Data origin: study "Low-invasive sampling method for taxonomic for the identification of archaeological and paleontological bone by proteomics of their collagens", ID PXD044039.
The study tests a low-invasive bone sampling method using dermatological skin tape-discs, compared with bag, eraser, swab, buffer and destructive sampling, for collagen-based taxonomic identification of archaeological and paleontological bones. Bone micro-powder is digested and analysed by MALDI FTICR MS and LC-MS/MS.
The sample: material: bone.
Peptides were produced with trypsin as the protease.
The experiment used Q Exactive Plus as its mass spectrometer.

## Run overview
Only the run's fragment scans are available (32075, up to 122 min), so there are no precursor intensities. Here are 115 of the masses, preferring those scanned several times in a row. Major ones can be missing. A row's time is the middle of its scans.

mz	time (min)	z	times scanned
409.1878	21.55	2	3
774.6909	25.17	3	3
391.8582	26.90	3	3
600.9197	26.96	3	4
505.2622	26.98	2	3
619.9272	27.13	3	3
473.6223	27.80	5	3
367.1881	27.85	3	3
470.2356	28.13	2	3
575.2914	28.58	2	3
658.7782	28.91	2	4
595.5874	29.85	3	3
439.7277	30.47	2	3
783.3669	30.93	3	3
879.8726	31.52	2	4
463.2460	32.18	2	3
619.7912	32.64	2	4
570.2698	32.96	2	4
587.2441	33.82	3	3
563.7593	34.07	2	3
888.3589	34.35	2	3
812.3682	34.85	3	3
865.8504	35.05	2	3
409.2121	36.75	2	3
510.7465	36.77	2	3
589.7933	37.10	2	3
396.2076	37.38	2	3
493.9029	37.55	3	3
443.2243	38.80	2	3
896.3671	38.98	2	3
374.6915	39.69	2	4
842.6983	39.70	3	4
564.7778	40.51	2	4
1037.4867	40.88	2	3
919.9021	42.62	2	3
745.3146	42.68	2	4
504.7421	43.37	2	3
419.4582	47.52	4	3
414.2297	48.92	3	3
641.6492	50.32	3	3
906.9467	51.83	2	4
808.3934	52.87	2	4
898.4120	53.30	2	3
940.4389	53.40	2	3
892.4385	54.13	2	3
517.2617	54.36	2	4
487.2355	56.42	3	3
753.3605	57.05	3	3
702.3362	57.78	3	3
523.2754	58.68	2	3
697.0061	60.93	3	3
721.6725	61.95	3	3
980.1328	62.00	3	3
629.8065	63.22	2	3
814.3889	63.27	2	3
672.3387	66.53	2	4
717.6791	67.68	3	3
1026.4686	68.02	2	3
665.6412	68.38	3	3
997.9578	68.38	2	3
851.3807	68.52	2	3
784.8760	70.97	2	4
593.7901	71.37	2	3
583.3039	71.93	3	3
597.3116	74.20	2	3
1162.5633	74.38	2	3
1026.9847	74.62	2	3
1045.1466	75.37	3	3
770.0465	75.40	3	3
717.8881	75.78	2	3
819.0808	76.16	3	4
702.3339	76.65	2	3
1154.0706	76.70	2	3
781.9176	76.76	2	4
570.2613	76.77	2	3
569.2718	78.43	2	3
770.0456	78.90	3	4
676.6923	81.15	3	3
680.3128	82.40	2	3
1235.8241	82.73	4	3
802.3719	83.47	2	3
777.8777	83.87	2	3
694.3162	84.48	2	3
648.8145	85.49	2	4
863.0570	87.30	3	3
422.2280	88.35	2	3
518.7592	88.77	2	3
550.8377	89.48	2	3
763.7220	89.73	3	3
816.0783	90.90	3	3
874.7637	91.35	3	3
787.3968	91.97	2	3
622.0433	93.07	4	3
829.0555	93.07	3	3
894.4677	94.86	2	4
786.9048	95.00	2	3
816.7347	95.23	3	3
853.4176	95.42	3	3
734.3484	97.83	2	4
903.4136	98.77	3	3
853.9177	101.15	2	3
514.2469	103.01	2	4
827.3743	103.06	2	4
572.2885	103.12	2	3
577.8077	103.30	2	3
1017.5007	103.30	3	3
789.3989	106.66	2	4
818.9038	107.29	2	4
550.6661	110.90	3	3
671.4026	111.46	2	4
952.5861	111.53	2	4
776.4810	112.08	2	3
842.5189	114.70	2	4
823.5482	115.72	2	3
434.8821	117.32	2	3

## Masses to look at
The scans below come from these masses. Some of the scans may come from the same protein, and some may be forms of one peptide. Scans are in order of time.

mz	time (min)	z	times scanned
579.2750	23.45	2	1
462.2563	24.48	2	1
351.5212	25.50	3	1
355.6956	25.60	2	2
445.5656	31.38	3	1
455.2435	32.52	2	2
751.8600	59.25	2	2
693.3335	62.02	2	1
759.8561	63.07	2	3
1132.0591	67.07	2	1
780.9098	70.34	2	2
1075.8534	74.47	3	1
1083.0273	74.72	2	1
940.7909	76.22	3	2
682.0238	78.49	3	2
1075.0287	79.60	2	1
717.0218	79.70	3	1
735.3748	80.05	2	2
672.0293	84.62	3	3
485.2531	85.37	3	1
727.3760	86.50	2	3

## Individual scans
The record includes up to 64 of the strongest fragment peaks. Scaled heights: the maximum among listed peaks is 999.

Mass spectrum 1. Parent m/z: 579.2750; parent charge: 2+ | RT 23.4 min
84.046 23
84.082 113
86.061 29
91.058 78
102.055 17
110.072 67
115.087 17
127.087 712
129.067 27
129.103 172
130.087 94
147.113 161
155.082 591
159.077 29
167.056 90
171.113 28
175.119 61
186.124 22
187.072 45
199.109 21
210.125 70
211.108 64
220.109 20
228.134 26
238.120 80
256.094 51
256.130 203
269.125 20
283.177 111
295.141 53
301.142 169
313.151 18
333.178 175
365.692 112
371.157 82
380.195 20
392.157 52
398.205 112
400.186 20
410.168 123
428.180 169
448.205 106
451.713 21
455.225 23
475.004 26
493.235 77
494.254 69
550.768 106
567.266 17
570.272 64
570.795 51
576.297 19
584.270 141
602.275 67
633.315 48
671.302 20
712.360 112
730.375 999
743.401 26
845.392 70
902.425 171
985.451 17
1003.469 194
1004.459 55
Interpretation: GPTGDPGKN[Deamidated]GEK
Conf.: 0.99
Could also be: n/a
Protein: Alpha2 chain of type I collagen (COL1A2, A0A1S7J1Y9, Sus scrofa)
Explained peaks: {"y7+": 730.375, "a2+": 127.087, "b2+": 155.082, "b3+": 256.130, "y10+": 1003.469, "y3+": 333.178, "y1-H2O+": 129.103, "y9+": 902.425, "b5+": 428.180, "y1+": 147.113, "int PGKN[Deamidated]GE": 584.270, "b5-H2O+": 410.168, "Imm-K-NH3": 84.082, "int DPGK": 398.205, "y7-H2O+": 712.360, "y7++": 365.692, "int PGK": 283.177, "y11++": 550.768, "y4+": 448.205, "y1-NH3+": 130.087, "int PTGD": 371.157, "b3-H2O+": 238.120, "y10-H2O++": 493.235, "y8+": 845.392, "prec-H2O++": 570.272, "b4-H2O+": 295.141, "y6+": 633.315, "int GE": 187.072, "int TG": 159.077, "int PT-CO": 171.113, "a3+": 228.134, "int PGKN[Deamidated]G": 455.225, "Imm-E-H2O": 84.046, "int GK": 186.124, "int PT": 199.109, "y9++": 451.713, "a5+": 400.186, "y5+": 576.297, "b4+": 313.151, "y10-H2O+": 985.451, "Imm-E": 102.055}

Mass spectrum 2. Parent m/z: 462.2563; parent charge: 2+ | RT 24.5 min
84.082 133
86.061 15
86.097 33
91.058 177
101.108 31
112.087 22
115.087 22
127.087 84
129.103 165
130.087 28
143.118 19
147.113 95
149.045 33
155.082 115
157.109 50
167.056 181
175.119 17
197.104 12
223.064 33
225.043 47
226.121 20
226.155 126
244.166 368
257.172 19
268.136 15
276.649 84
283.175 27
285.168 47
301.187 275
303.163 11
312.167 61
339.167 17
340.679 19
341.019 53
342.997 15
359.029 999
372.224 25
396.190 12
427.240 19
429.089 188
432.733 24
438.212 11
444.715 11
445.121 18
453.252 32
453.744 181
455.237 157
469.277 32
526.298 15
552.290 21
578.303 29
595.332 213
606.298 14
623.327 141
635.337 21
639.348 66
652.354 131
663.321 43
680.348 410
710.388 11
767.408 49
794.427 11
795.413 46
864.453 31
Interpretation: RGSPGPAGPK
Conf.: 0.99
Could also be: n/a
Protein: LOW QUALITY PROTEIN: collagen alpha-1(I) chain (COL1A1, A0A8M1GNX0, Ursus maritimus)
Explained peaks: {"b8+": 680.348, "y2+": 244.166, "y3+": 301.187, "a7+": 595.332, "prec-NH3++": 453.744, "y1-H2O+": 129.103, "b5+": 455.237, "b7+": 623.327, "Imm-K-NH3": 84.082, "a8+": 652.354, "y2-H2O+": 226.155, "y1+": 147.113, "b6++": 276.649, "b7++": 312.167, "y9+": 767.408, "b8-NH3+": 663.321, "prec-H2O++": 453.252, "y5+": 469.277, "Imm-K": 101.108, "y1-NH3+": 130.087, "y3-H2O+": 283.175, "y4+": 372.224, "Imm-R-NH3": 112.087, "b6+": 552.290, "int GPA": 226.121, "a5+": 427.240, "b8++": 340.679, "int SPGP": 339.167, "b6-NH3++": 268.136, "y6+": 526.298, "b7-NH3+": 606.298, "b2-NH3+": 197.104, "b7-H2O++": 303.163, "b5-NH3+": 438.212, "y8+": 710.388}

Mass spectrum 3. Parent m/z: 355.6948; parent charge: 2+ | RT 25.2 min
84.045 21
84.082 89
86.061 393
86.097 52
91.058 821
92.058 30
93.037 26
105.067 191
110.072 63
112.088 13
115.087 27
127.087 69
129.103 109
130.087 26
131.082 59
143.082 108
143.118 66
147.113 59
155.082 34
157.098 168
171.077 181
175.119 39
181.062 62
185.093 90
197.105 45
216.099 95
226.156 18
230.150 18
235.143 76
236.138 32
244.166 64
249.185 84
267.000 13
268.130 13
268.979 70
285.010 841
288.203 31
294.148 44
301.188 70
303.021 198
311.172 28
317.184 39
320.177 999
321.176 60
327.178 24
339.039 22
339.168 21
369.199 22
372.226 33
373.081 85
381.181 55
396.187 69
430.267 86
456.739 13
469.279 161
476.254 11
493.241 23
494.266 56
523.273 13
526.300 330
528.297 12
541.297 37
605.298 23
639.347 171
Against scan 2, the neutral mass is about 213.12 Da lighter. Shared peaks include that scan's y1+, y2+, y3+, y4+, y5+ and y6+. Moved by the same mass: scan 2's b6+ to 339.168 (b4+ here).
Interpretation: SPGPAGPK
Conf.: 0.99
Could also be: n/a
Protein: LOW QUALITY PROTEIN: collagen alpha-1(I) chain (COL1A1, A0A8M1GNX0, Ursus maritimus)
Explained peaks: {"y6+": 526.300, "a2+": 157.098, "y5+": 469.279, "y1-H2O+": 129.103, "b2+": 185.093, "Imm-K-NH3": 84.082, "y5++": 235.143, "y3+": 301.188, "y2+": 244.166, "y1+": 147.113, "y4+": 372.226, "a4+": 311.172, "y1-NH3+": 130.087, "b4+": 339.168, "y2-H2O+": 226.156}

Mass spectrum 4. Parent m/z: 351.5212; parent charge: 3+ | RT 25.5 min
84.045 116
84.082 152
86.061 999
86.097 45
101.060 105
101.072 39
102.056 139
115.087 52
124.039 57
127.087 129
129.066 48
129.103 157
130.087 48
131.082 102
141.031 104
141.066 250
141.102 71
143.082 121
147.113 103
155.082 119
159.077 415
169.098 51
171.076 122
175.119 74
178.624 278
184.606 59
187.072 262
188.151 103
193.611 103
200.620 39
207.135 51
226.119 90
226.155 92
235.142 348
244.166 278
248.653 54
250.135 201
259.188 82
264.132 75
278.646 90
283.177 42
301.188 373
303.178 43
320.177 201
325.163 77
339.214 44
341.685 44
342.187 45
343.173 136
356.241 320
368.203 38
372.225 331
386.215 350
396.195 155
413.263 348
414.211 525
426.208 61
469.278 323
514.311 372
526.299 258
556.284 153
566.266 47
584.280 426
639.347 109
Against scan 2, this peptide measures about 129.04 Da heavier. The peaks in common include scan 2's y1+, y2+, y3+, y4+, y5+ and y6+. Moved by the same mass: scan 2's b5+ to 584.280 (b6+ here).
Interpretation: ERGSPGPAGPK
Conf.: 0.99
Could also be: n/a
Protein: LOW QUALITY PROTEIN: collagen alpha-1(I) chain (COL1A1, A0A8M1GNX0, Ursus maritimus)
Explained peaks: {"b6+": 584.280, "y3+": 301.188, "y5++": 235.142, "y4+": 372.225, "y5+": 469.278, "y2+": 244.166, "y6+": 526.299, "y1-H2O+": 129.103, "b9-H2O++": 396.195, "a6+": 556.284, "Imm-K-NH3": 84.082, "a1+": 102.056, "b3+": 343.173, "Imm-E-H2O": 84.045, "y1+": 147.113, "y2-H2O+": 226.155, "int GPA": 226.119, "b3-H2O+": 325.163, "b5++": 264.132, "y1-NH3+": 130.087, "b6-H2O+": 566.266, "y3-H2O+": 283.177}

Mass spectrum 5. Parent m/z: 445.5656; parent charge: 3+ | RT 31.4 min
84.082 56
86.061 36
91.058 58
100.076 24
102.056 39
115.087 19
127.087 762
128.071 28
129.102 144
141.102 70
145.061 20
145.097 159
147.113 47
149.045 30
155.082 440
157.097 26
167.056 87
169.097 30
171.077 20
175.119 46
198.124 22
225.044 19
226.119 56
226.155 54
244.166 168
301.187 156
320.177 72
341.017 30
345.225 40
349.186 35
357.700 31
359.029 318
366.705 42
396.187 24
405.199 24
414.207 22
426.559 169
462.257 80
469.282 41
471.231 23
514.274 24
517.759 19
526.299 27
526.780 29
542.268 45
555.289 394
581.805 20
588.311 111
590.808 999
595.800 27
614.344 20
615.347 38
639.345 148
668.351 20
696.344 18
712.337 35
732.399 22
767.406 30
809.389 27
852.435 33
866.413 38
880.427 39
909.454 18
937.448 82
Compared with scan 4, this peptide measures about 282.13 Da heavier. The peaks in common include that scan's y1+, y2+, y3+, y5+ and y6+. Shifted by that mass, divided by the ion's charge: scan 4's b5++ to 405.199 (b9++ here), b6+ to 866.413 (b10+ here).
Interpretation: GPAGERGSPGPAGPK
Conf.: 0.99
Could also be: n/a
Protein: LOW QUALITY PROTEIN: collagen alpha-1(I) chain (COL1A1, A0A8M1GNX0, Ursus maritimus)
Explained peaks: {"y13++": 590.808, "a2+": 127.087, "b2+": 155.082, "y12++": 555.289, "y14+++": 426.559, "y2+": 244.166, "y3+": 301.187, "y1-H2O+": 129.102, "y10++": 462.257, "int PA-CO": 141.102, "Imm-K-NH3": 84.082, "b3+": 226.119, "y2-H2O+": 226.155, "y1+": 147.113, "y5+": 469.282, "Imm-E": 102.056, "b10+": 866.413, "b8+": 712.337, "int PA": 169.097, "y9+": 767.406, "y11++": 526.780, "y6+": 526.299, "b9+": 809.389, "b9++": 405.199, "a3+": 198.124, "int AGER": 414.207, "int GS": 145.061, "y13-H2O++": 581.805, "b12++": 517.759}

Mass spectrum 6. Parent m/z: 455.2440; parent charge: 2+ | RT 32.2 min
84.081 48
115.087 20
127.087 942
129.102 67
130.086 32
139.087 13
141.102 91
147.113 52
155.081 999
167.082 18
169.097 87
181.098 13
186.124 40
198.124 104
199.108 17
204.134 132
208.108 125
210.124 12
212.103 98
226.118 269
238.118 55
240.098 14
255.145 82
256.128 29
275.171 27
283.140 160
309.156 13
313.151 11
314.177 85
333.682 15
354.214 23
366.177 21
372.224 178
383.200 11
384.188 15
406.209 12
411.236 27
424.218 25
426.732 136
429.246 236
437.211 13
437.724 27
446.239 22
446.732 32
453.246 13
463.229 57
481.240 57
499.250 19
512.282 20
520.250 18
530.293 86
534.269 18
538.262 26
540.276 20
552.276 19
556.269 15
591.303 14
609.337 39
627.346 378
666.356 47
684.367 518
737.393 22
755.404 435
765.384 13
Interpretation: GPAGPTGPAGK
Conf.: 0.99
Could also be: n/a
Protein: Collagen type I alpha 2 chain (COL1A2, A0A452G3V6, Capra hircus)
Explained peaks: {"b2+": 155.081, "a2+": 127.087, "y8+": 684.367, "y9+": 755.404, "y7+": 627.346, "b3+": 226.118, "y5+": 429.246, "y4+": 372.224, "b4+": 283.140, "y10++": 426.732, "y2+": 204.134, "b3-H2O+": 208.108, "a3+": 198.124, "int PA-CO": 141.102, "int PA": 169.097, "y6+": 530.293, "y7++": 314.177, "a4+": 255.145, "y1-H2O+": 129.102, "b6-H2O+": 463.229, "b6+": 481.240, "int GPT-H2O": 238.118, "y1+": 147.113, "Imm-K-NH3": 84.081, "y8-H2O+": 666.356, "y2-H2O+": 186.124, "y7-H2O+": 609.337, "prec-NH3++": 446.732, "y1-NH3+": 130.086, "int GPT": 256.128, "y3+": 275.171, "b7+": 538.262, "int PAGPT": 424.218, "y4-H2O+": 354.214, "y9-H2O+": 737.393, "prec-H2O++": 446.239, "y6-H2O+": 512.282, "b7-H2O+": 520.250, "int PT": 199.108, "y8-H2O++": 333.682, "int PT-H2O": 181.098, "a6+": 453.246, "int GPTG": 313.151}

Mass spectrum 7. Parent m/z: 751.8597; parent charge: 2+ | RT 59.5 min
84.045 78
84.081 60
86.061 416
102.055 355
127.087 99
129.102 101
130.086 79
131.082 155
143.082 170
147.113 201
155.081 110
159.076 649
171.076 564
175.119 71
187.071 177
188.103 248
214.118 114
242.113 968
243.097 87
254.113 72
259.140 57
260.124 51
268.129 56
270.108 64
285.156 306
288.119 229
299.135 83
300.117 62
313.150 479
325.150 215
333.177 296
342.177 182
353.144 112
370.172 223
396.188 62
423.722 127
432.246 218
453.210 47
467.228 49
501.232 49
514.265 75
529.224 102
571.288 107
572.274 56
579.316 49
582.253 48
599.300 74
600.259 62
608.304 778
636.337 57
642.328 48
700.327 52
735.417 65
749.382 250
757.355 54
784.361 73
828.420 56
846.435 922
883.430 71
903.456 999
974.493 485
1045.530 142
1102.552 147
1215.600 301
Interpretation: TGEP[Oxidation]GAAGPP[Oxidation]GFVGEK
Conf.: 0.90
Could also be: n/a
Protein: Collagen type I alpha 2 chain (COL1A2, A0A452G3V6, Capra hircus)
Explained peaks: {"y9+": 903.456, "int P[Oxidation]GA": 242.113, "y8+": 846.435, "y13++": 608.304, "b2+": 159.076, "int P[Oxidation]G": 171.076, "y10+": 974.493, "int P[Oxidation]GAA": 313.150, "Imm-E": 102.055, "y13+": 1215.600, "y3+": 333.177, "y7+": 749.382, "b3+": 288.119, "int P[Oxidation]GAAG": 370.172, "y4+": 432.246, "int GPP[Oxidation]G": 325.150, "y1+": 147.113, "int GE": 187.071, "int AA": 143.082, "a2+": 131.082, "y12+": 1102.552, "y11+": 1045.530, "y8++": 423.722, "int GP": 155.081, "int PP[Oxidation]GFVG": 571.288, "b6+": 529.224, "y1-H2O+": 129.102, "int GP-CO": 127.087, "int EP[Oxidation]": 243.097, "y1-NH3+": 130.086, "Imm-E-H2O": 84.045, "y11-H2O++": 514.265, "y13-H2O++": 599.300, "b3-H2O+": 270.108, "int GEP[Oxidation]": 300.117, "b7+": 600.259, "Imm-K-NH3": 84.081, "y6+": 636.337, "int GPP[Oxidation]": 268.129, "y8-H2O+": 828.420, "a3+": 260.124, "y5+": 579.316, "int P[Oxidation]GAAGP": 467.228, "a6+": 501.232, "b7-H2O+": 582.253}

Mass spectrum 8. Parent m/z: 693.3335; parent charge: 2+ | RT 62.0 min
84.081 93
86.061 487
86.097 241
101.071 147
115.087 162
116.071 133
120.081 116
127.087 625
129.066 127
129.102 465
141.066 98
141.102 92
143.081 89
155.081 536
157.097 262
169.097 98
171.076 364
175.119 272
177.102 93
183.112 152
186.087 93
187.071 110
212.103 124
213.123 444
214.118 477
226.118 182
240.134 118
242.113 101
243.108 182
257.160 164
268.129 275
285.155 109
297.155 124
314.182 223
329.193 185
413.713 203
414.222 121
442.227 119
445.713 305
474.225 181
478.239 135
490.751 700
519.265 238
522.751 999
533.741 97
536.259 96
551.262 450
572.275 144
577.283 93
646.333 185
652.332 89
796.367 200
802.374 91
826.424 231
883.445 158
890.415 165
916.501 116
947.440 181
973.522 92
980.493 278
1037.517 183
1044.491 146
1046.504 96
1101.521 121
Interpretation: GVGAGPGPM[Oxidation]GLM[Oxidation]GPR
Conf.: 0.98
Could also be: n/a
Protein: Alpha2 chain of type I collagen (COL1A2, A0A1S7J1Y9, Sus scrofa)
Explained peaks: {"y10++": 522.751, "y10-CH4SO++": 490.751, "b3+": 214.118, "a2+": 129.102, "y11++": 551.262, "y8++": 445.713, "y10-CH4SO+": 980.493, "y1+": 175.119, "b2+": 157.097, "Imm-L/I": 86.097, "y11-CH4SO++": 519.265, "y8-CH4SO+": 826.424, "y8-CH4SO++": 413.713, "y3+": 329.193, "y6+": 646.333, "y11-CH4SO+": 1037.517, "int AGP": 226.118, "y9++": 474.225, "y9+": 947.440, "y8+": 890.415, "a4+": 257.160, "y9-CH4SO+": 883.445, "y10+": 1044.491, "b7-H2O+": 478.239, "int GPG": 212.103, "y11+": 1101.521, "y9-CH4SO++": 442.227, "b4+": 285.155, "int GAG": 186.087}

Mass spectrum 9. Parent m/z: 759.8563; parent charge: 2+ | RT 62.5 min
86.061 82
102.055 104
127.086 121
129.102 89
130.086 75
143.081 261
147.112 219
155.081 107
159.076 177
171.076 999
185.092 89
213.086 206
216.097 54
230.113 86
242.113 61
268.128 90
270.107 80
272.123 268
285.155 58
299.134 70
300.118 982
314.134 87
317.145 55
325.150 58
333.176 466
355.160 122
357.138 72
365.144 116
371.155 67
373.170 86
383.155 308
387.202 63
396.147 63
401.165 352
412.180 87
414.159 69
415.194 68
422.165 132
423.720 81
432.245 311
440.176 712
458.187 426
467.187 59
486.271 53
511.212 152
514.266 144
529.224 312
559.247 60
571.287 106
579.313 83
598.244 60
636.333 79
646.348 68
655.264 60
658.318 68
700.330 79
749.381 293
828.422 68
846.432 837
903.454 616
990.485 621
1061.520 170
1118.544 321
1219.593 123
Interpretation: unidentified

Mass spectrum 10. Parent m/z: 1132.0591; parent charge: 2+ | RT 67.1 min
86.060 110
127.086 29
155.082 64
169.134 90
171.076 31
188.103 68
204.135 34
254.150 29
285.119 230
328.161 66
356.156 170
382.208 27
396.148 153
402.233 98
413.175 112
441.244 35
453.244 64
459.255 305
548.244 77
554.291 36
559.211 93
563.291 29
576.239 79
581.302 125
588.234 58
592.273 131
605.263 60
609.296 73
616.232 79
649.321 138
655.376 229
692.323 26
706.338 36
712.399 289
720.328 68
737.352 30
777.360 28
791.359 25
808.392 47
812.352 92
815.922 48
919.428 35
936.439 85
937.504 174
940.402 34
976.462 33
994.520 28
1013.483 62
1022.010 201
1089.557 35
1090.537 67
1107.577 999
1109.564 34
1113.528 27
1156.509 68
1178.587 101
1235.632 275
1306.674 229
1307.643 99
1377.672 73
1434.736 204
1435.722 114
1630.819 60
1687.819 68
Interpretation: GYP[Oxidation]GNAGPVGAAGAP[Oxidation]GPQGPVGPTGK
Conf.: 0.70
Could also be: n/a
Protein: Collagen type I alpha 2 chain (COL1A2, A0A452G3V6, Capra hircus), if the peptide is right
Explained peaks: {"y12+": 1107.577, "y5+": 459.255, "y8+": 712.399, "y14+": 1235.632, "int P[Oxidation]GN": 285.119, "y7+": 655.376, "y15+": 1306.674, "y17+": 1434.736, "y24++": 1022.010, "y10+": 937.504, "int P[Oxidation]GNA": 356.156, "y13-NH3++": 581.302, "int P[Oxidation]GNAG": 413.175, "y4+": 402.233, "b6-NH3+": 559.211, "b9-NH3+": 812.352, "b7-NH3+": 616.232, "b6+": 576.239, "a6+": 548.244, "y12-NH3+": 1090.537, "int GP": 155.082, "int PVGAAG": 453.244, "y19++": 815.922, "y5-H2O+": 441.244, "y12-H2O+": 1089.557, "b11-NH3+": 940.402, "y2+": 204.135, "int P[Oxidation]G": 171.076, "int GP-CO": 127.086, "int GPV": 254.150, "y11+": 994.520, "int QGPV": 382.208}

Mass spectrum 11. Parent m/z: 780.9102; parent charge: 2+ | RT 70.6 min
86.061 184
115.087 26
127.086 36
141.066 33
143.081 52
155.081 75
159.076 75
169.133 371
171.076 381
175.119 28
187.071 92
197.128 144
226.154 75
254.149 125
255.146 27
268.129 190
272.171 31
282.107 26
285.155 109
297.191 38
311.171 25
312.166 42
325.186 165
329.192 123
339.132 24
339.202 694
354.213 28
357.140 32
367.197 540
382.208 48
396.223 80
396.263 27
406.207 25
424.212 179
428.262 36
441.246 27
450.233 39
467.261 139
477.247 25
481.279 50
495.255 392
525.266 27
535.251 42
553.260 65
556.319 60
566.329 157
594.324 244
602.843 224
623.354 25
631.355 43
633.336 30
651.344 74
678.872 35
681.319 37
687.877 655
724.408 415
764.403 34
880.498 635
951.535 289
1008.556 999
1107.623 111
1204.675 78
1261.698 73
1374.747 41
Interpretation: GEP[Oxidation]GPVGAVGPAGAVGPR
Conf.: 0.90
Could also be: n/a
Protein: Collagen type I alpha 2 chain (COL1A2, A0A452G3V6, Capra hircus)
Explained peaks: {"y12+": 1008.556, "y16++": 687.877, "y10+": 880.498, "int P[Oxidation]GPV": 367.197, "y8+": 724.408, "int P[Oxidation]GPVGA": 495.255, "int P[Oxidation]G": 171.076, "int PV-CO": 169.133, "y11+": 951.535, "y14-NH3++": 594.324, "y14++": 602.843, "int P[Oxidation]GP": 268.129, "int PVGA": 325.186, "int PV": 197.128, "int GPV": 254.149, "y3+": 329.192, "y13+": 1107.623, "int GAVG": 285.155, "b2+": 187.071, "int PAGAV": 396.223, "y14+": 1204.675, "int GP": 155.081, "a2+": 159.076, "y15+": 1261.698, "b6+": 553.260, "y6+": 556.319, "int P[Oxidation]G-CO": 143.081, "int PVGAVG": 481.279, "y15++": 631.355, "y3-NH3+": 312.166, "b6-H2O+": 535.251, "y16+": 1374.747, "b8+": 681.319, "int GP-CO": 127.086, "y4+": 428.262, "y9-NH3+": 764.403, "b4+": 357.140, "y2+": 272.171, "y1+": 175.119, "y2-NH3+": 255.146, "a6+": 525.266, "b3-H2O+": 282.107, "int GPVG": 311.171, "b4-H2O+": 339.132}

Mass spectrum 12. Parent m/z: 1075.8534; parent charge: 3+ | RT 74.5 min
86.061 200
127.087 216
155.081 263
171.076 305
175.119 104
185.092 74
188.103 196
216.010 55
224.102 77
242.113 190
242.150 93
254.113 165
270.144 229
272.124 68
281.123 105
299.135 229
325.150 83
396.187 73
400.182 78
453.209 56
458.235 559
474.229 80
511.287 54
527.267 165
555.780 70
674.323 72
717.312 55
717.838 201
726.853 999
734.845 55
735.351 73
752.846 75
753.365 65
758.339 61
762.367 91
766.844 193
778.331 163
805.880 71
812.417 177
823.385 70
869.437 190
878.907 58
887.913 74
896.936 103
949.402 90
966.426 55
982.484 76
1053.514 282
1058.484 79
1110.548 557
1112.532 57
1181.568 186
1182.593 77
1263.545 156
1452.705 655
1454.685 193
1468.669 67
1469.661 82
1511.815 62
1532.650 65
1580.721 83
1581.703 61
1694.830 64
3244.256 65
Interpretation: GPSGPP[Oxidation]GPDGNKGEP[Oxidation]GVIGAP[Oxidation]GTAGPSGPSGIPGER
Conf.: 0.35
Could also be: GPSGPP[Oxidation]GPDGNKGEP[Oxidation]GVLGAP[Oxidation]GTAGPSGPSGLPGER 0.35
These differ only by I and L, which have the same mass.
Protein: Alpha2 chain of type I collagen (COL1A2, A0A1S7J1Y9, Sus scrofa), if the peptide is right
Explained peaks, assuming the first: {"y16++": 726.853, "y16+": 1452.705, "y4+": 458.235, "y12+": 1110.548, "int P[Oxidation]G": 171.076, "y11+": 1053.514, "b2+": 155.081, "b4+": 299.135, "int P[Oxidation]GV": 270.144, "a2+": 127.087, "y16-H2O++": 717.838, "b17++": 766.844, "b3+": 242.113, "y9+": 869.437, "y13+": 1181.568, "y8+": 812.417, "y11++": 527.267, "int P[Oxidation]GT-H2O": 254.113, "b9+": 778.331, "b14+": 1263.545, "b4-H2O+": 281.123, "y1+": 175.119, "int IGA": 242.150, "y17++": 762.367, "b11+": 949.402, "int GPP[Oxidation]G": 325.150, "b24++": 1058.484, "int P[Oxidation]GTAG": 400.182, "b3-H2O+": 224.102, "int PS": 185.092, "b5+": 396.187, "b18++": 823.385, "y12++": 555.780, "int P[Oxidation]GT": 272.124, "y17-H2O++": 753.365, "b17-NH3++": 758.339, "b20-NH3++": 878.907, "b16++": 717.312, "int P[Oxidation]GVIGA": 511.287}

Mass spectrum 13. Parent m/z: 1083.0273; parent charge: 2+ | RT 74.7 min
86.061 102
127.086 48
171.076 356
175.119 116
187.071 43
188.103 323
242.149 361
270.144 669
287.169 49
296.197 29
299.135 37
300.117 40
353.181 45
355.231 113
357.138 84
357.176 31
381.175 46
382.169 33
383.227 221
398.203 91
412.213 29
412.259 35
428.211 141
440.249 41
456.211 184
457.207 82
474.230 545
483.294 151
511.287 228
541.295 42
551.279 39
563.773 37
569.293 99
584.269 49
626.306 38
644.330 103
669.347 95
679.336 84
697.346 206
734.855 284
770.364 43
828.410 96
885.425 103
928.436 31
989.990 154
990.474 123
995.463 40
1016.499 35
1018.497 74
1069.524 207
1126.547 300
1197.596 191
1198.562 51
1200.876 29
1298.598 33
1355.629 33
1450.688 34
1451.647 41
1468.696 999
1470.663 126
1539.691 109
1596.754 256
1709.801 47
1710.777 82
Interpretation: GEP[Oxidation]GVIGAP[Oxidation]GTAGPSGPSGIP[Oxidation]GER
Conf.: 0.35
Could also be: GEP[Oxidation]GVLGAP[Oxidation]GTAGPSGPSGLP[Oxidation]GER 0.35
These differ only by I and L, which have the same mass.
Protein: Alpha2 chain of type I collagen (COL1A2, A0A1S7J1Y9, Sus scrofa), if the peptide is right
Explained peaks, assuming the first: {"y16+": 1468.696, "int P[Oxidation]GV": 270.144, "y4+": 474.230, "int IGA": 242.149, "int P[Oxidation]G": 171.076, "y12+": 1126.547, "y16++": 734.855, "y18+": 1596.754, "int P[Oxidation]GVIGA": 511.287, "int P[Oxidation]GVI": 383.227, "y11+": 1069.524, "b8+": 697.346, "y13+": 1197.596, "b5+": 456.211, "y22++": 989.990, "a5+": 428.211, "y1+": 175.119, "y6+": 644.330, "y9+": 885.425, "b6+": 569.293, "y8+": 828.410, "b8-H2O+": 679.336, "b4+": 357.138, "y4-NH3+": 457.207, "b2+": 187.071, "y17++": 770.364, "a6+": 541.295, "int P[Oxidation]GVIG": 440.249, "b3+": 300.117, "b6-H2O+": 551.279, "b7+": 626.306, "y12++": 563.773, "int GAP[Oxidation]G": 299.135, "y16-H2O+": 1450.688, "y15+": 1355.629}

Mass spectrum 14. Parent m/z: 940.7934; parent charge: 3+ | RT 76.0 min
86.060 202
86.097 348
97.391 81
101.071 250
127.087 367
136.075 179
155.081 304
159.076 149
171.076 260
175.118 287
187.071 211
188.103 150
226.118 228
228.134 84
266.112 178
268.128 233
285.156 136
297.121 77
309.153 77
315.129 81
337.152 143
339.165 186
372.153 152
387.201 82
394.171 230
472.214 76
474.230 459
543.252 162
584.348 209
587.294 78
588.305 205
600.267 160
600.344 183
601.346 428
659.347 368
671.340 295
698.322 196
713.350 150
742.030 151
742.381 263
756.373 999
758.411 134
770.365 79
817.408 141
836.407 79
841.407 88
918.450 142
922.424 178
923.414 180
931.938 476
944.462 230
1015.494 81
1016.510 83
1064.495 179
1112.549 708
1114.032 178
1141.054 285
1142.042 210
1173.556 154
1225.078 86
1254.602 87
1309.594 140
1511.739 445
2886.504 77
Interpretation: not identified

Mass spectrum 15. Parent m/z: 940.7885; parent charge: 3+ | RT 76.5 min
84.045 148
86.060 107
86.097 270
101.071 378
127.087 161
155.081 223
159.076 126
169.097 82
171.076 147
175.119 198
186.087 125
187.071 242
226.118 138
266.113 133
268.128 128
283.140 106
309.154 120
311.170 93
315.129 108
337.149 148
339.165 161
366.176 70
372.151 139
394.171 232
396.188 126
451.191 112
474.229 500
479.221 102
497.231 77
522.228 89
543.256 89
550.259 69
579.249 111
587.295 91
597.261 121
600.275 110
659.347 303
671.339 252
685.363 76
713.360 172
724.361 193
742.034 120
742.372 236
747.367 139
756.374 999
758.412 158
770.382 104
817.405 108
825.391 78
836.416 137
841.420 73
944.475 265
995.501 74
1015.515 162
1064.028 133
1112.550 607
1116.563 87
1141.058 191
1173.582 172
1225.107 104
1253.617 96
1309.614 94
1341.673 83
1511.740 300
Interpretation: GEQGPAGPP[Oxidation]GFQGIP[Oxidation]GPAGTAGEVGKP[Oxidation]GER
Conf.: 0.35
Could also be: GEQGPAGPP[Oxidation]GFQGLP[Oxidation]GPAGTAGEVGKP[Oxidation]GER 0.35
These differ only by I and L, which have the same mass.
Protein: Alpha2 chain of type I collagen (COL1A2, A0A1S7J1Y9, Sus scrofa), if the peptide is right
Explained peaks, assuming the first: {"y16++": 756.374, "y23++": 1112.550, "y4+": 474.229, "Imm-Q": 101.071, "y6+": 659.347, "y16+": 1511.740, "Imm-L/I": 86.097, "y9+": 944.475, "y14++": 671.339, "b2+": 187.071, "int GP": 155.081, "y1+": 175.119, "y24++": 1141.058, "y12+": 1173.582, "y10+": 1015.515, "int AGPP[Oxidation]": 339.165, "int GP-CO": 127.087, "y7+": 758.412, "Imm-E-H2O": 84.045, "int P[Oxidation]G": 171.076, "y16-H2O++": 747.367, "b4+": 372.151, "int GPA": 226.118, "y22++": 1064.028, "int GPP[Oxidation]": 268.128, "a2+": 159.076, "int P[Oxidation]GPAG": 396.188, "int QG": 186.087, "b7+": 597.261, "b5-H2O+": 451.191, "b7-H2O+": 579.249, "int PP[Oxidation]GFQG": 600.275, "b3+": 315.129, "int QGP": 283.140, "y26++": 1225.107, "y27++": 1253.617, "b14+": 1309.614, "y12++": 587.295, "b6-H2O+": 522.228, "int PP[Oxidation]GFQ": 543.256, "y11+": 1116.563, "y14+": 1341.673, "int PA": 169.097, "int P[Oxidation]GPAGT": 497.231, "y18++": 841.420}

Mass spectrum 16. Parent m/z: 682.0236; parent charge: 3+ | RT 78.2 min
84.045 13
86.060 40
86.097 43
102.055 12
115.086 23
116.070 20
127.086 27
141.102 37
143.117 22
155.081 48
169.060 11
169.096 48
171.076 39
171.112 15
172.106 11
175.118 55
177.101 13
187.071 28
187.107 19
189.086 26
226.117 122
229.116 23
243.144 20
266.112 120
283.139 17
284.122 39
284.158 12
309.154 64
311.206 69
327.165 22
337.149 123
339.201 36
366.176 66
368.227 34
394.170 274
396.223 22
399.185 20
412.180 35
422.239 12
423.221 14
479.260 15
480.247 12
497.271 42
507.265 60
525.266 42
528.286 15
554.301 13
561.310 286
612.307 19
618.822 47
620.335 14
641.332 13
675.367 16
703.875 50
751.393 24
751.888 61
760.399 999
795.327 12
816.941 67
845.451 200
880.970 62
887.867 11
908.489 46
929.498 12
Interpretation: EGPAGLP[Oxidation]GIDGRP[Oxidation]GPIGPAGAR
Conf.: 0.70
Could also be: n/a
Protein: Alpha2 chain of type I collagen (COL1A2, A0A1S7J1Y9, Sus scrofa), if the peptide is right
Explained peaks: {"y16++": 760.399, "y12++": 561.310, "b5-H2O+": 394.170, "y18++": 845.451, "b4-H2O+": 337.149, "int GPA": 226.117, "b3-H2O+": 266.112, "y17++": 816.941, "y19++": 880.970, "y16-NH3++": 751.888, "y1+": 175.118, "y15++": 703.875, "int PA": 169.096, "int GP": 155.081, "y13++": 618.822, "y10+": 908.489, "Imm-L/I": 86.097, "a6+": 497.271, "b6+": 525.266, "int P[Oxidation]G": 171.076, "b3+": 284.122, "int PA-CO": 141.102, "int PAGL": 339.201, "b5+": 412.180, "b2+": 187.071, "int GP-CO": 127.086, "y16-H2O++": 751.393, "int ID": 229.116, "int GL-CO": 143.117, "int P[Oxidation]GID": 399.185, "int P[Oxidation]GIDGR": 612.307, "int GPAG": 283.139, "y14++": 675.367, "y6+": 528.286, "int GL": 171.112, "Imm-E-H2O": 84.045, "a1+": 102.055, "y20++": 929.498, "int GLP[Oxidation]": 284.158, "b2-H2O+": 169.060}

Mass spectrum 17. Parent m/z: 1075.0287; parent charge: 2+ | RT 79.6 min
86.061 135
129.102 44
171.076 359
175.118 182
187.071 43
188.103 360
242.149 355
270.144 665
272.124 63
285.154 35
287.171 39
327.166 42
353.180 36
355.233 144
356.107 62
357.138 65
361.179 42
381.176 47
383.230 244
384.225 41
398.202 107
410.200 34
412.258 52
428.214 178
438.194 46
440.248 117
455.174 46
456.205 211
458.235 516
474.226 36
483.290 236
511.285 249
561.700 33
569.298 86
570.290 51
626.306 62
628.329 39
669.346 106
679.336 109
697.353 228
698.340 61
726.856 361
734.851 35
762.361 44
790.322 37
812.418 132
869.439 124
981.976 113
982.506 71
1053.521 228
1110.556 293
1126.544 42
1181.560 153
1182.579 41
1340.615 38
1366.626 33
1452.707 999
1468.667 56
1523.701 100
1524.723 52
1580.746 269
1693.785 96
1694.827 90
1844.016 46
Interpretation: GEP[Oxidation]GVIGAP[Oxidation]GTAGPSGPSGIPGER
Conf.: 0.35
Could also be: GEP[Oxidation]GVLGAP[Oxidation]GTAGPSGPSGLPGER 0.35
These differ only by I and L, which have the same mass.
Protein: Alpha2 chain of type I collagen (COL1A2, A0A1S7J1Y9, Sus scrofa), if the peptide is right
Explained peaks, assuming the first: {"y16+": 1452.707, "int P[Oxidation]GV": 270.144, "y4+": 458.235, "y16++": 726.856, "int P[Oxidation]G": 171.076, "int IGA": 242.149, "y12+": 1110.556, "y18+": 1580.746, "int P[Oxidation]GVIGA": 511.285, "b8+": 697.353, "y11+": 1053.521, "b5+": 456.205, "y1+": 175.118, "a5+": 428.214, "y13+": 1181.560, "y8+": 812.418, "y9+": 869.439, "int P[Oxidation]GVIG": 440.248, "y22++": 981.976, "b8-H2O+": 679.336, "b6+": 569.298, "b4+": 357.138, "a3+": 272.124, "b7+": 626.306, "y7-NH3+": 698.340, "b5-H2O+": 438.194, "y17++": 762.361, "b2+": 187.071, "int TAGP": 327.166, "y3+": 361.179, "y6+": 628.329}

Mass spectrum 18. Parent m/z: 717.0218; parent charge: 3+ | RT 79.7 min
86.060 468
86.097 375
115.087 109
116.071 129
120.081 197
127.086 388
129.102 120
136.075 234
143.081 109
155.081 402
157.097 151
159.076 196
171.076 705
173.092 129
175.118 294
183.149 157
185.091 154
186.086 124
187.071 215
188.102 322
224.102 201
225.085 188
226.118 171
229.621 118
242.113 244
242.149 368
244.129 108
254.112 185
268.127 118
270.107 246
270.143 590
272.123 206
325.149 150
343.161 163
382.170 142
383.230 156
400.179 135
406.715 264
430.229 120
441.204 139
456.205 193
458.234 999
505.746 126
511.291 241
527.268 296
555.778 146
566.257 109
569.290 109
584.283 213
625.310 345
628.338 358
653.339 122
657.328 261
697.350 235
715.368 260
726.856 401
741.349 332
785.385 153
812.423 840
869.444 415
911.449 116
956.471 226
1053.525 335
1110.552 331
Interpretation: GEP[Oxidation]GVIGAP[Oxidation]GTAGPSGPSGIPGER
Conf.: 0.35
Could also be: GEP[Oxidation]GVLGAP[Oxidation]GTAGPSGPSGLPGER 0.35
These differ only by I and L, which have the same mass.
Protein: Alpha2 chain of type I collagen (COL1A2, A0A1S7J1Y9, Sus scrofa), if the peptide is right
Explained peaks, assuming the first: {"y4+": 458.234, "y8+": 812.423, "int P[Oxidation]G": 171.076, "int P[Oxidation]GV": 270.143, "y9+": 869.444, "int GP": 155.081, "y16++": 726.856, "int GP-CO": 127.086, "Imm-L/I": 86.097, "int IGA": 242.149, "y6+": 628.338, "y11+": 1053.525, "y12+": 1110.552, "y11++": 527.268, "y1+": 175.118, "y8++": 406.715, "y7+": 715.368, "int GAP[Oxidation]": 242.113, "b8+": 697.350, "y10+": 956.471, "b2+": 187.071, "a3+": 272.123, "a2+": 159.076, "b5+": 456.205, "int AGP": 226.118, "int AP[Oxidation]GT": 343.161, "int P[Oxidation]GVI": 383.230, "int AP[Oxidation]": 185.091, "int GV": 157.097, "y12++": 555.778, "y4-NH3+": 441.204, "int P[Oxidation]GTAG": 400.179, "int TA": 173.092, "int GV-CO": 129.102, "y4++": 229.621, "int P[Oxidation]G-CO": 143.081, "b6+": 569.290}

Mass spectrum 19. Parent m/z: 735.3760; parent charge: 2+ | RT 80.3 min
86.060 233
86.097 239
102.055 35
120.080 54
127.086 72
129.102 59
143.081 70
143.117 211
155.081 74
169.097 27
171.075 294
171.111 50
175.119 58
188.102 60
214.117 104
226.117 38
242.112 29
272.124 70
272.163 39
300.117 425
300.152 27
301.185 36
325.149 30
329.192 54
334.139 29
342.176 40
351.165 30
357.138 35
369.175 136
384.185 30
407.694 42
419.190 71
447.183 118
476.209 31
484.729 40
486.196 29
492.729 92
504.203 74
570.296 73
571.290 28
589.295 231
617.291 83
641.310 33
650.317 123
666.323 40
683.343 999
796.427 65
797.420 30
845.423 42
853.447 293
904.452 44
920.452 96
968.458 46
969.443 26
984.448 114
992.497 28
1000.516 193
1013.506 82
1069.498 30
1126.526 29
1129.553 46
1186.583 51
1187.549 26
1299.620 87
Interpretation: GIP[Oxidation]GEFGLP[Oxidation]GP[Oxidation]AGPR
Conf.: 0.35
Could also be: GLP[Oxidation]GEFGLP[Oxidation]GP[Oxidation]AGPR 0.35
These differ only by I and L, which have the same mass.
Protein: Alpha2 chain of type I collagen (COL1A2, A0A1S7J1Y9, Sus scrofa), if the peptide is right
Explained peaks, assuming the first: {"y7+": 683.343, "int P[Oxidation]GE": 300.117, "int P[Oxidation]G": 171.075, "y9+": 853.447, "Imm-L/I": 86.097, "a6+": 589.295, "a2+": 143.117, "y10+": 1000.516, "y13++": 650.317, "int P[Oxidation]GEF": 447.183, "y13+": 1299.620, "b6+": 617.291, "int P[Oxidation]GEFG": 504.203, "int GP": 155.081, "y6+": 570.296, "int GP-CO": 127.086, "int P[Oxidation]G-CO": 143.081, "y8+": 796.427, "y1+": 175.119, "Imm-F": 120.080, "y3+": 329.192, "y12+": 1186.583, "b2+": 171.111, "y11+": 1129.553, "y7-NH3+": 666.323, "y7++": 342.176, "int AGP": 226.117, "Imm-E": 102.055, "y13-H2O++": 641.310, "int GEF": 334.139, "int GP[Oxidation]A": 242.112}

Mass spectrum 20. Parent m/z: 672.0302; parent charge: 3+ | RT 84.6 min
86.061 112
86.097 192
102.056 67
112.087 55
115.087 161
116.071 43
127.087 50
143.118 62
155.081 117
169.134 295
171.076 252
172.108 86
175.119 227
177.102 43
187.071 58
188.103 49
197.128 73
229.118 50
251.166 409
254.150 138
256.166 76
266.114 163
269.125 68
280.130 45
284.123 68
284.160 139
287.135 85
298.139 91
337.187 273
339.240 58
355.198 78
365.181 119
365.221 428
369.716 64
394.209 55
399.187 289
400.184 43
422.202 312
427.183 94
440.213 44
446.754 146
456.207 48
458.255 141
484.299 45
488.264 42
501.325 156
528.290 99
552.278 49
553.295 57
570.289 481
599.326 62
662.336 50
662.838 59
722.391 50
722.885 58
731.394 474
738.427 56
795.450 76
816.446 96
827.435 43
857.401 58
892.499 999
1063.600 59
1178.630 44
Interpretation: EGPAGLPGIDGRPGPIGPAGAR with an M+2 precursor
Conf.: 0.90
Could also be: n/a
Protein: Alpha2 chain of type I collagen (COL1A2, A0A1S7J1Y9, Sus scrofa)
Explained peaks: {"y10+": 892.499, "int PGPI": 365.221, "y1+": 175.119, "Imm-L/I": 86.097, "b3-H2O+": 266.114, "y10++": 446.754, "y6+": 528.290, "y9+": 795.450, "b3+": 284.123, "a1+": 102.056, "y8++": 369.716, "b2+": 187.071, "y8+": 738.427, "Imm-R-NH3": 112.087, "b12-NH3++": 552.278, "int PGIDG": 440.213}

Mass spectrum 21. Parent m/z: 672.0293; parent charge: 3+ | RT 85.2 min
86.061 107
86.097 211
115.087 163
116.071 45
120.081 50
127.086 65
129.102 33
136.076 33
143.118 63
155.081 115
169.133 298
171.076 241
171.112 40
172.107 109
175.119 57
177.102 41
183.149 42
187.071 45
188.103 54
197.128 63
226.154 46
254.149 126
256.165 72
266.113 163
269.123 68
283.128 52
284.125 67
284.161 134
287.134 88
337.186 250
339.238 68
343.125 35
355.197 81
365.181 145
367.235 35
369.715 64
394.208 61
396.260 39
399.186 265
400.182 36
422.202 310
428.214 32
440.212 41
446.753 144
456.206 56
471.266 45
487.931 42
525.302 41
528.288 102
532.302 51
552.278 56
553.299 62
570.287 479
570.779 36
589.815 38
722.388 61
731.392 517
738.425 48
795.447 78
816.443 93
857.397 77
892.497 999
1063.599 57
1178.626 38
Interpretation: EGPAGLPGIDGRPGPIGPAGAR with an M+2 precursor
Conf.: 0.90
Could also be: n/a
Protein: Alpha2 chain of type I collagen (COL1A2, A0A1S7J1Y9, Sus scrofa)
Explained peaks: {"y10+": 892.497, "Imm-L/I": 86.097, "b3-H2O+": 266.113, "y10++": 446.753, "y6+": 528.288, "y9+": 795.447, "b3+": 284.125, "y8++": 369.715, "y1+": 175.119, "b12-NH3++": 552.278, "y8+": 738.425, "b2+": 187.071, "y5+": 471.266, "int PGIDG": 440.212}

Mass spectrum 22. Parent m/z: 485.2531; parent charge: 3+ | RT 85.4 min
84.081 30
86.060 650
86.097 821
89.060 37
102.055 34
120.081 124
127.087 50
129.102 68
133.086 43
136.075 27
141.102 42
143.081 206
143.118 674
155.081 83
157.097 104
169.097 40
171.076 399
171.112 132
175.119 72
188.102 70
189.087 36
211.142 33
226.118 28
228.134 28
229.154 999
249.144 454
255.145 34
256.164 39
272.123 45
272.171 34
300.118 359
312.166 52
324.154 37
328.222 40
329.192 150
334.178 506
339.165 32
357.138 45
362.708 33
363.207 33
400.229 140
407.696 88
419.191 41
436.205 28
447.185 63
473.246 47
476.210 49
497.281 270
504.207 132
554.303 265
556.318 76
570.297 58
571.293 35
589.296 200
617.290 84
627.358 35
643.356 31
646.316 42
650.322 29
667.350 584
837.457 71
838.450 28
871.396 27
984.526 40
Interpretation: GIP[Oxidation]GEFGLP[Oxidation]GPAGPR
Conf.: 0.35
Could also be: GLP[Oxidation]GEFGLP[Oxidation]GPAGPR 0.35
These differ only by I and L, which have the same mass.
Protein: Alpha2 chain of type I collagen (COL1A2, A0A1S7J1Y9, Sus scrofa), if the peptide is right
Explained peaks, assuming the first: {"Imm-L/I": 86.097, "a2+": 143.118, "y7+": 667.350, "y7++": 334.178, "y5++": 249.144, "int P[Oxidation]G": 171.076, "int P[Oxidation]GE": 300.118, "y5+": 497.281, "y6+": 554.303, "int P[Oxidation]G-CO": 143.081, "a6+": 589.296, "y3+": 329.192, "y4+": 400.229, "int P[Oxidation]GEFG": 504.207, "b2+": 171.112, "Imm-F": 120.081, "b6+": 617.290, "int GP": 155.081, "y1+": 175.119, "y9+": 837.457, "int P[Oxidation]GEF": 447.185, "y3-NH3+": 312.166, "int GP-CO": 127.087, "int PA-CO": 141.102, "y10+": 984.526, "int PA": 169.097, "a3+": 256.164, "y2+": 272.171, "y2-NH3+": 255.145, "Imm-E": 102.055, "int P[Oxidation]GPA": 339.165, "y7-NH3+": 650.322, "int GPA": 226.118}

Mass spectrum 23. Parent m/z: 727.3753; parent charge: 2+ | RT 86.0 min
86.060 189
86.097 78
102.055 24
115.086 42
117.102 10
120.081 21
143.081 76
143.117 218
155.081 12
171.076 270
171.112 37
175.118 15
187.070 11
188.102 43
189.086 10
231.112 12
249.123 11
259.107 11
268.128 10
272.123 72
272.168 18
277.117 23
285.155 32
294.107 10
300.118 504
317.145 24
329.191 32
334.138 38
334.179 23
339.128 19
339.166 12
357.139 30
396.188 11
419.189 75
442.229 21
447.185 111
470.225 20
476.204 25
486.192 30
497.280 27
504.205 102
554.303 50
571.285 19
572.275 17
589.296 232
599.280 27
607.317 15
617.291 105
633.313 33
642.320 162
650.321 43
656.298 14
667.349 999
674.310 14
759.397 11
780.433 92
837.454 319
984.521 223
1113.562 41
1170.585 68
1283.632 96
Interpretation: GIP[Oxidation]GEFGLP[Oxidation]GPAGPR
Conf.: 0.45
Could also be: GLP[Oxidation]GEFGLP[Oxidation]GPAGPR 0.45
These differ only by I and L, which have the same mass.
Protein: Alpha2 chain of type I collagen (COL1A2, A0A1S7J1Y9, Sus scrofa)
Explained peaks, assuming the first: {"y7+": 667.349, "int P[Oxidation]GE": 300.118, "y9+": 837.454, "int P[Oxidation]G": 171.076, "a6+": 589.296, "y10+": 984.521, "a2+": 143.117, "y13++": 642.320, "int P[Oxidation]GEF": 447.185, "b6+": 617.291, "int P[Oxidation]GEFG": 504.205, "y13+": 1283.632, "y8+": 780.433, "Imm-L/I": 86.097, "int P[Oxidation]G-CO": 143.081, "y12+": 1170.585, "y6+": 554.303, "y7-NH3+": 650.321, "y11+": 1113.562, "int GEF": 334.138, "b2+": 171.112, "y13-H2O++": 633.313, "y3+": 329.191, "y5+": 497.280, "b6-H2O+": 599.280, "Imm-E": 102.055, "y7++": 334.179, "int EF": 277.117, "a5+": 442.229, "Imm-F": 120.081, "b5+": 470.225, "y2+": 272.168, "y1+": 175.118, "b7-H2O+": 656.298, "b7+": 674.310, "int GP": 155.081, "int P[Oxidation]GPA": 339.166, "int GE": 187.070, "int P[Oxidation]GPAG": 396.188, "int EF-CO": 249.123, "int EF-H2O": 259.107, "int P[Oxidation]GP": 268.128}

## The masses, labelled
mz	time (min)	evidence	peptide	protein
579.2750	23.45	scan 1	GPTGDPGKN[Deamidated]GEK	COL1A2
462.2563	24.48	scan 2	RGSPGPAGPK	COL1A1
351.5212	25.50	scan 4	ERGSPGPAGPK	COL1A1
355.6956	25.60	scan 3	SPGPAGPK	COL1A1
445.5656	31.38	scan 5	GPAGERGSPGPAGPK	COL1A1
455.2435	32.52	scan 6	GPAGPTGPAGK	COL1A2
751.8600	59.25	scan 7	TGEP[Oxidation]GAAGPP[Oxidation]GFVGEK	COL1A2
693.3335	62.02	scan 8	GVGAGPGPM[Oxidation]GLM[Oxidation]GPR	COL1A2
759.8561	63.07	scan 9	unlabelled	-
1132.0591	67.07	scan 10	GYP[Oxidation]GNAGPVGAAGAP[Oxidation]GPQGPVGPTGK (uncertain)	COL1A2, if the peptide is right
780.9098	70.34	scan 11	GEP[Oxidation]GPVGAVGPAGAVGPR	COL1A2
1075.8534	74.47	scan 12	GPSGPP[Oxidation]GPDGNKGEP[Oxidation]GVIGAP[Oxidation]GTAGPSGPSGIPGER (only a guess)	COL1A2, if the peptide is right
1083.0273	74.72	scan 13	GEP[Oxidation]GVIGAP[Oxidation]GTAGPSGPSGIP[Oxidation]GER (only a guess)	COL1A2, if the peptide is right
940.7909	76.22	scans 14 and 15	GEQGPAGPP[Oxidation]GFQGIP[Oxidation]GPAGTAGEVGKP[Oxidation]GER (only a guess)	COL1A2, if the peptide is right
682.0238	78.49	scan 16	EGPAGLP[Oxidation]GIDGRP[Oxidation]GPIGPAGAR (uncertain)	COL1A2, if the peptide is right
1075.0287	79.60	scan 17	GEP[Oxidation]GVIGAP[Oxidation]GTAGPSGPSGIPGER (only a guess)	COL1A2, if the peptide is right
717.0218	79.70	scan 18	GEP[Oxidation]GVIGAP[Oxidation]GTAGPSGPSGIPGER (only a guess)	COL1A2, if the peptide is right
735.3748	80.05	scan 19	GIP[Oxidation]GEFGLP[Oxidation]GP[Oxidation]AGPR (only a guess)	COL1A2, if the peptide is right
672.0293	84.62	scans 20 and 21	EGPAGLPGIDGRPGPIGPAGAR with an M+2 precursor	COL1A2
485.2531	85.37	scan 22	GIP[Oxidation]GEFGLP[Oxidation]GPAGPR (only a guess)	COL1A2, if the peptide is right
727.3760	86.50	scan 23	GIP[Oxidation]GEFGLP[Oxidation]GPAGPR (I or L uncertain)	COL1A2

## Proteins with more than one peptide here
- Scans 1, 8, 20, 21 and 23: 4 peptides of Alpha2 chain of type I collagen (COL1A2, A0A1S7J1Y9, Sus scrofa). These scans cover residues 85-99, 465-486, 499-510 and 574-588 of its 1366 residues. Scans 12, 13, 15, 16, 17, 18, 19 and 22 may belong here too.
- Scans 2, 3, 4 and 5: 4 peptides of LOW QUALITY PROTEIN: collagen alpha-1(I) chain (COL1A1, A0A8M1GNX0, Ursus maritimus). These scans cover residues 503-517 of its 1460 residues.
- Scans 6, 7 and 11: 3 peptides of Collagen type I alpha 2 chain (COL1A2, A0A452G3V6, Capra hircus). These scans cover residues 607-622, 741-758 and 816-826 of its 1128 residues. Scan 10 may belong here too.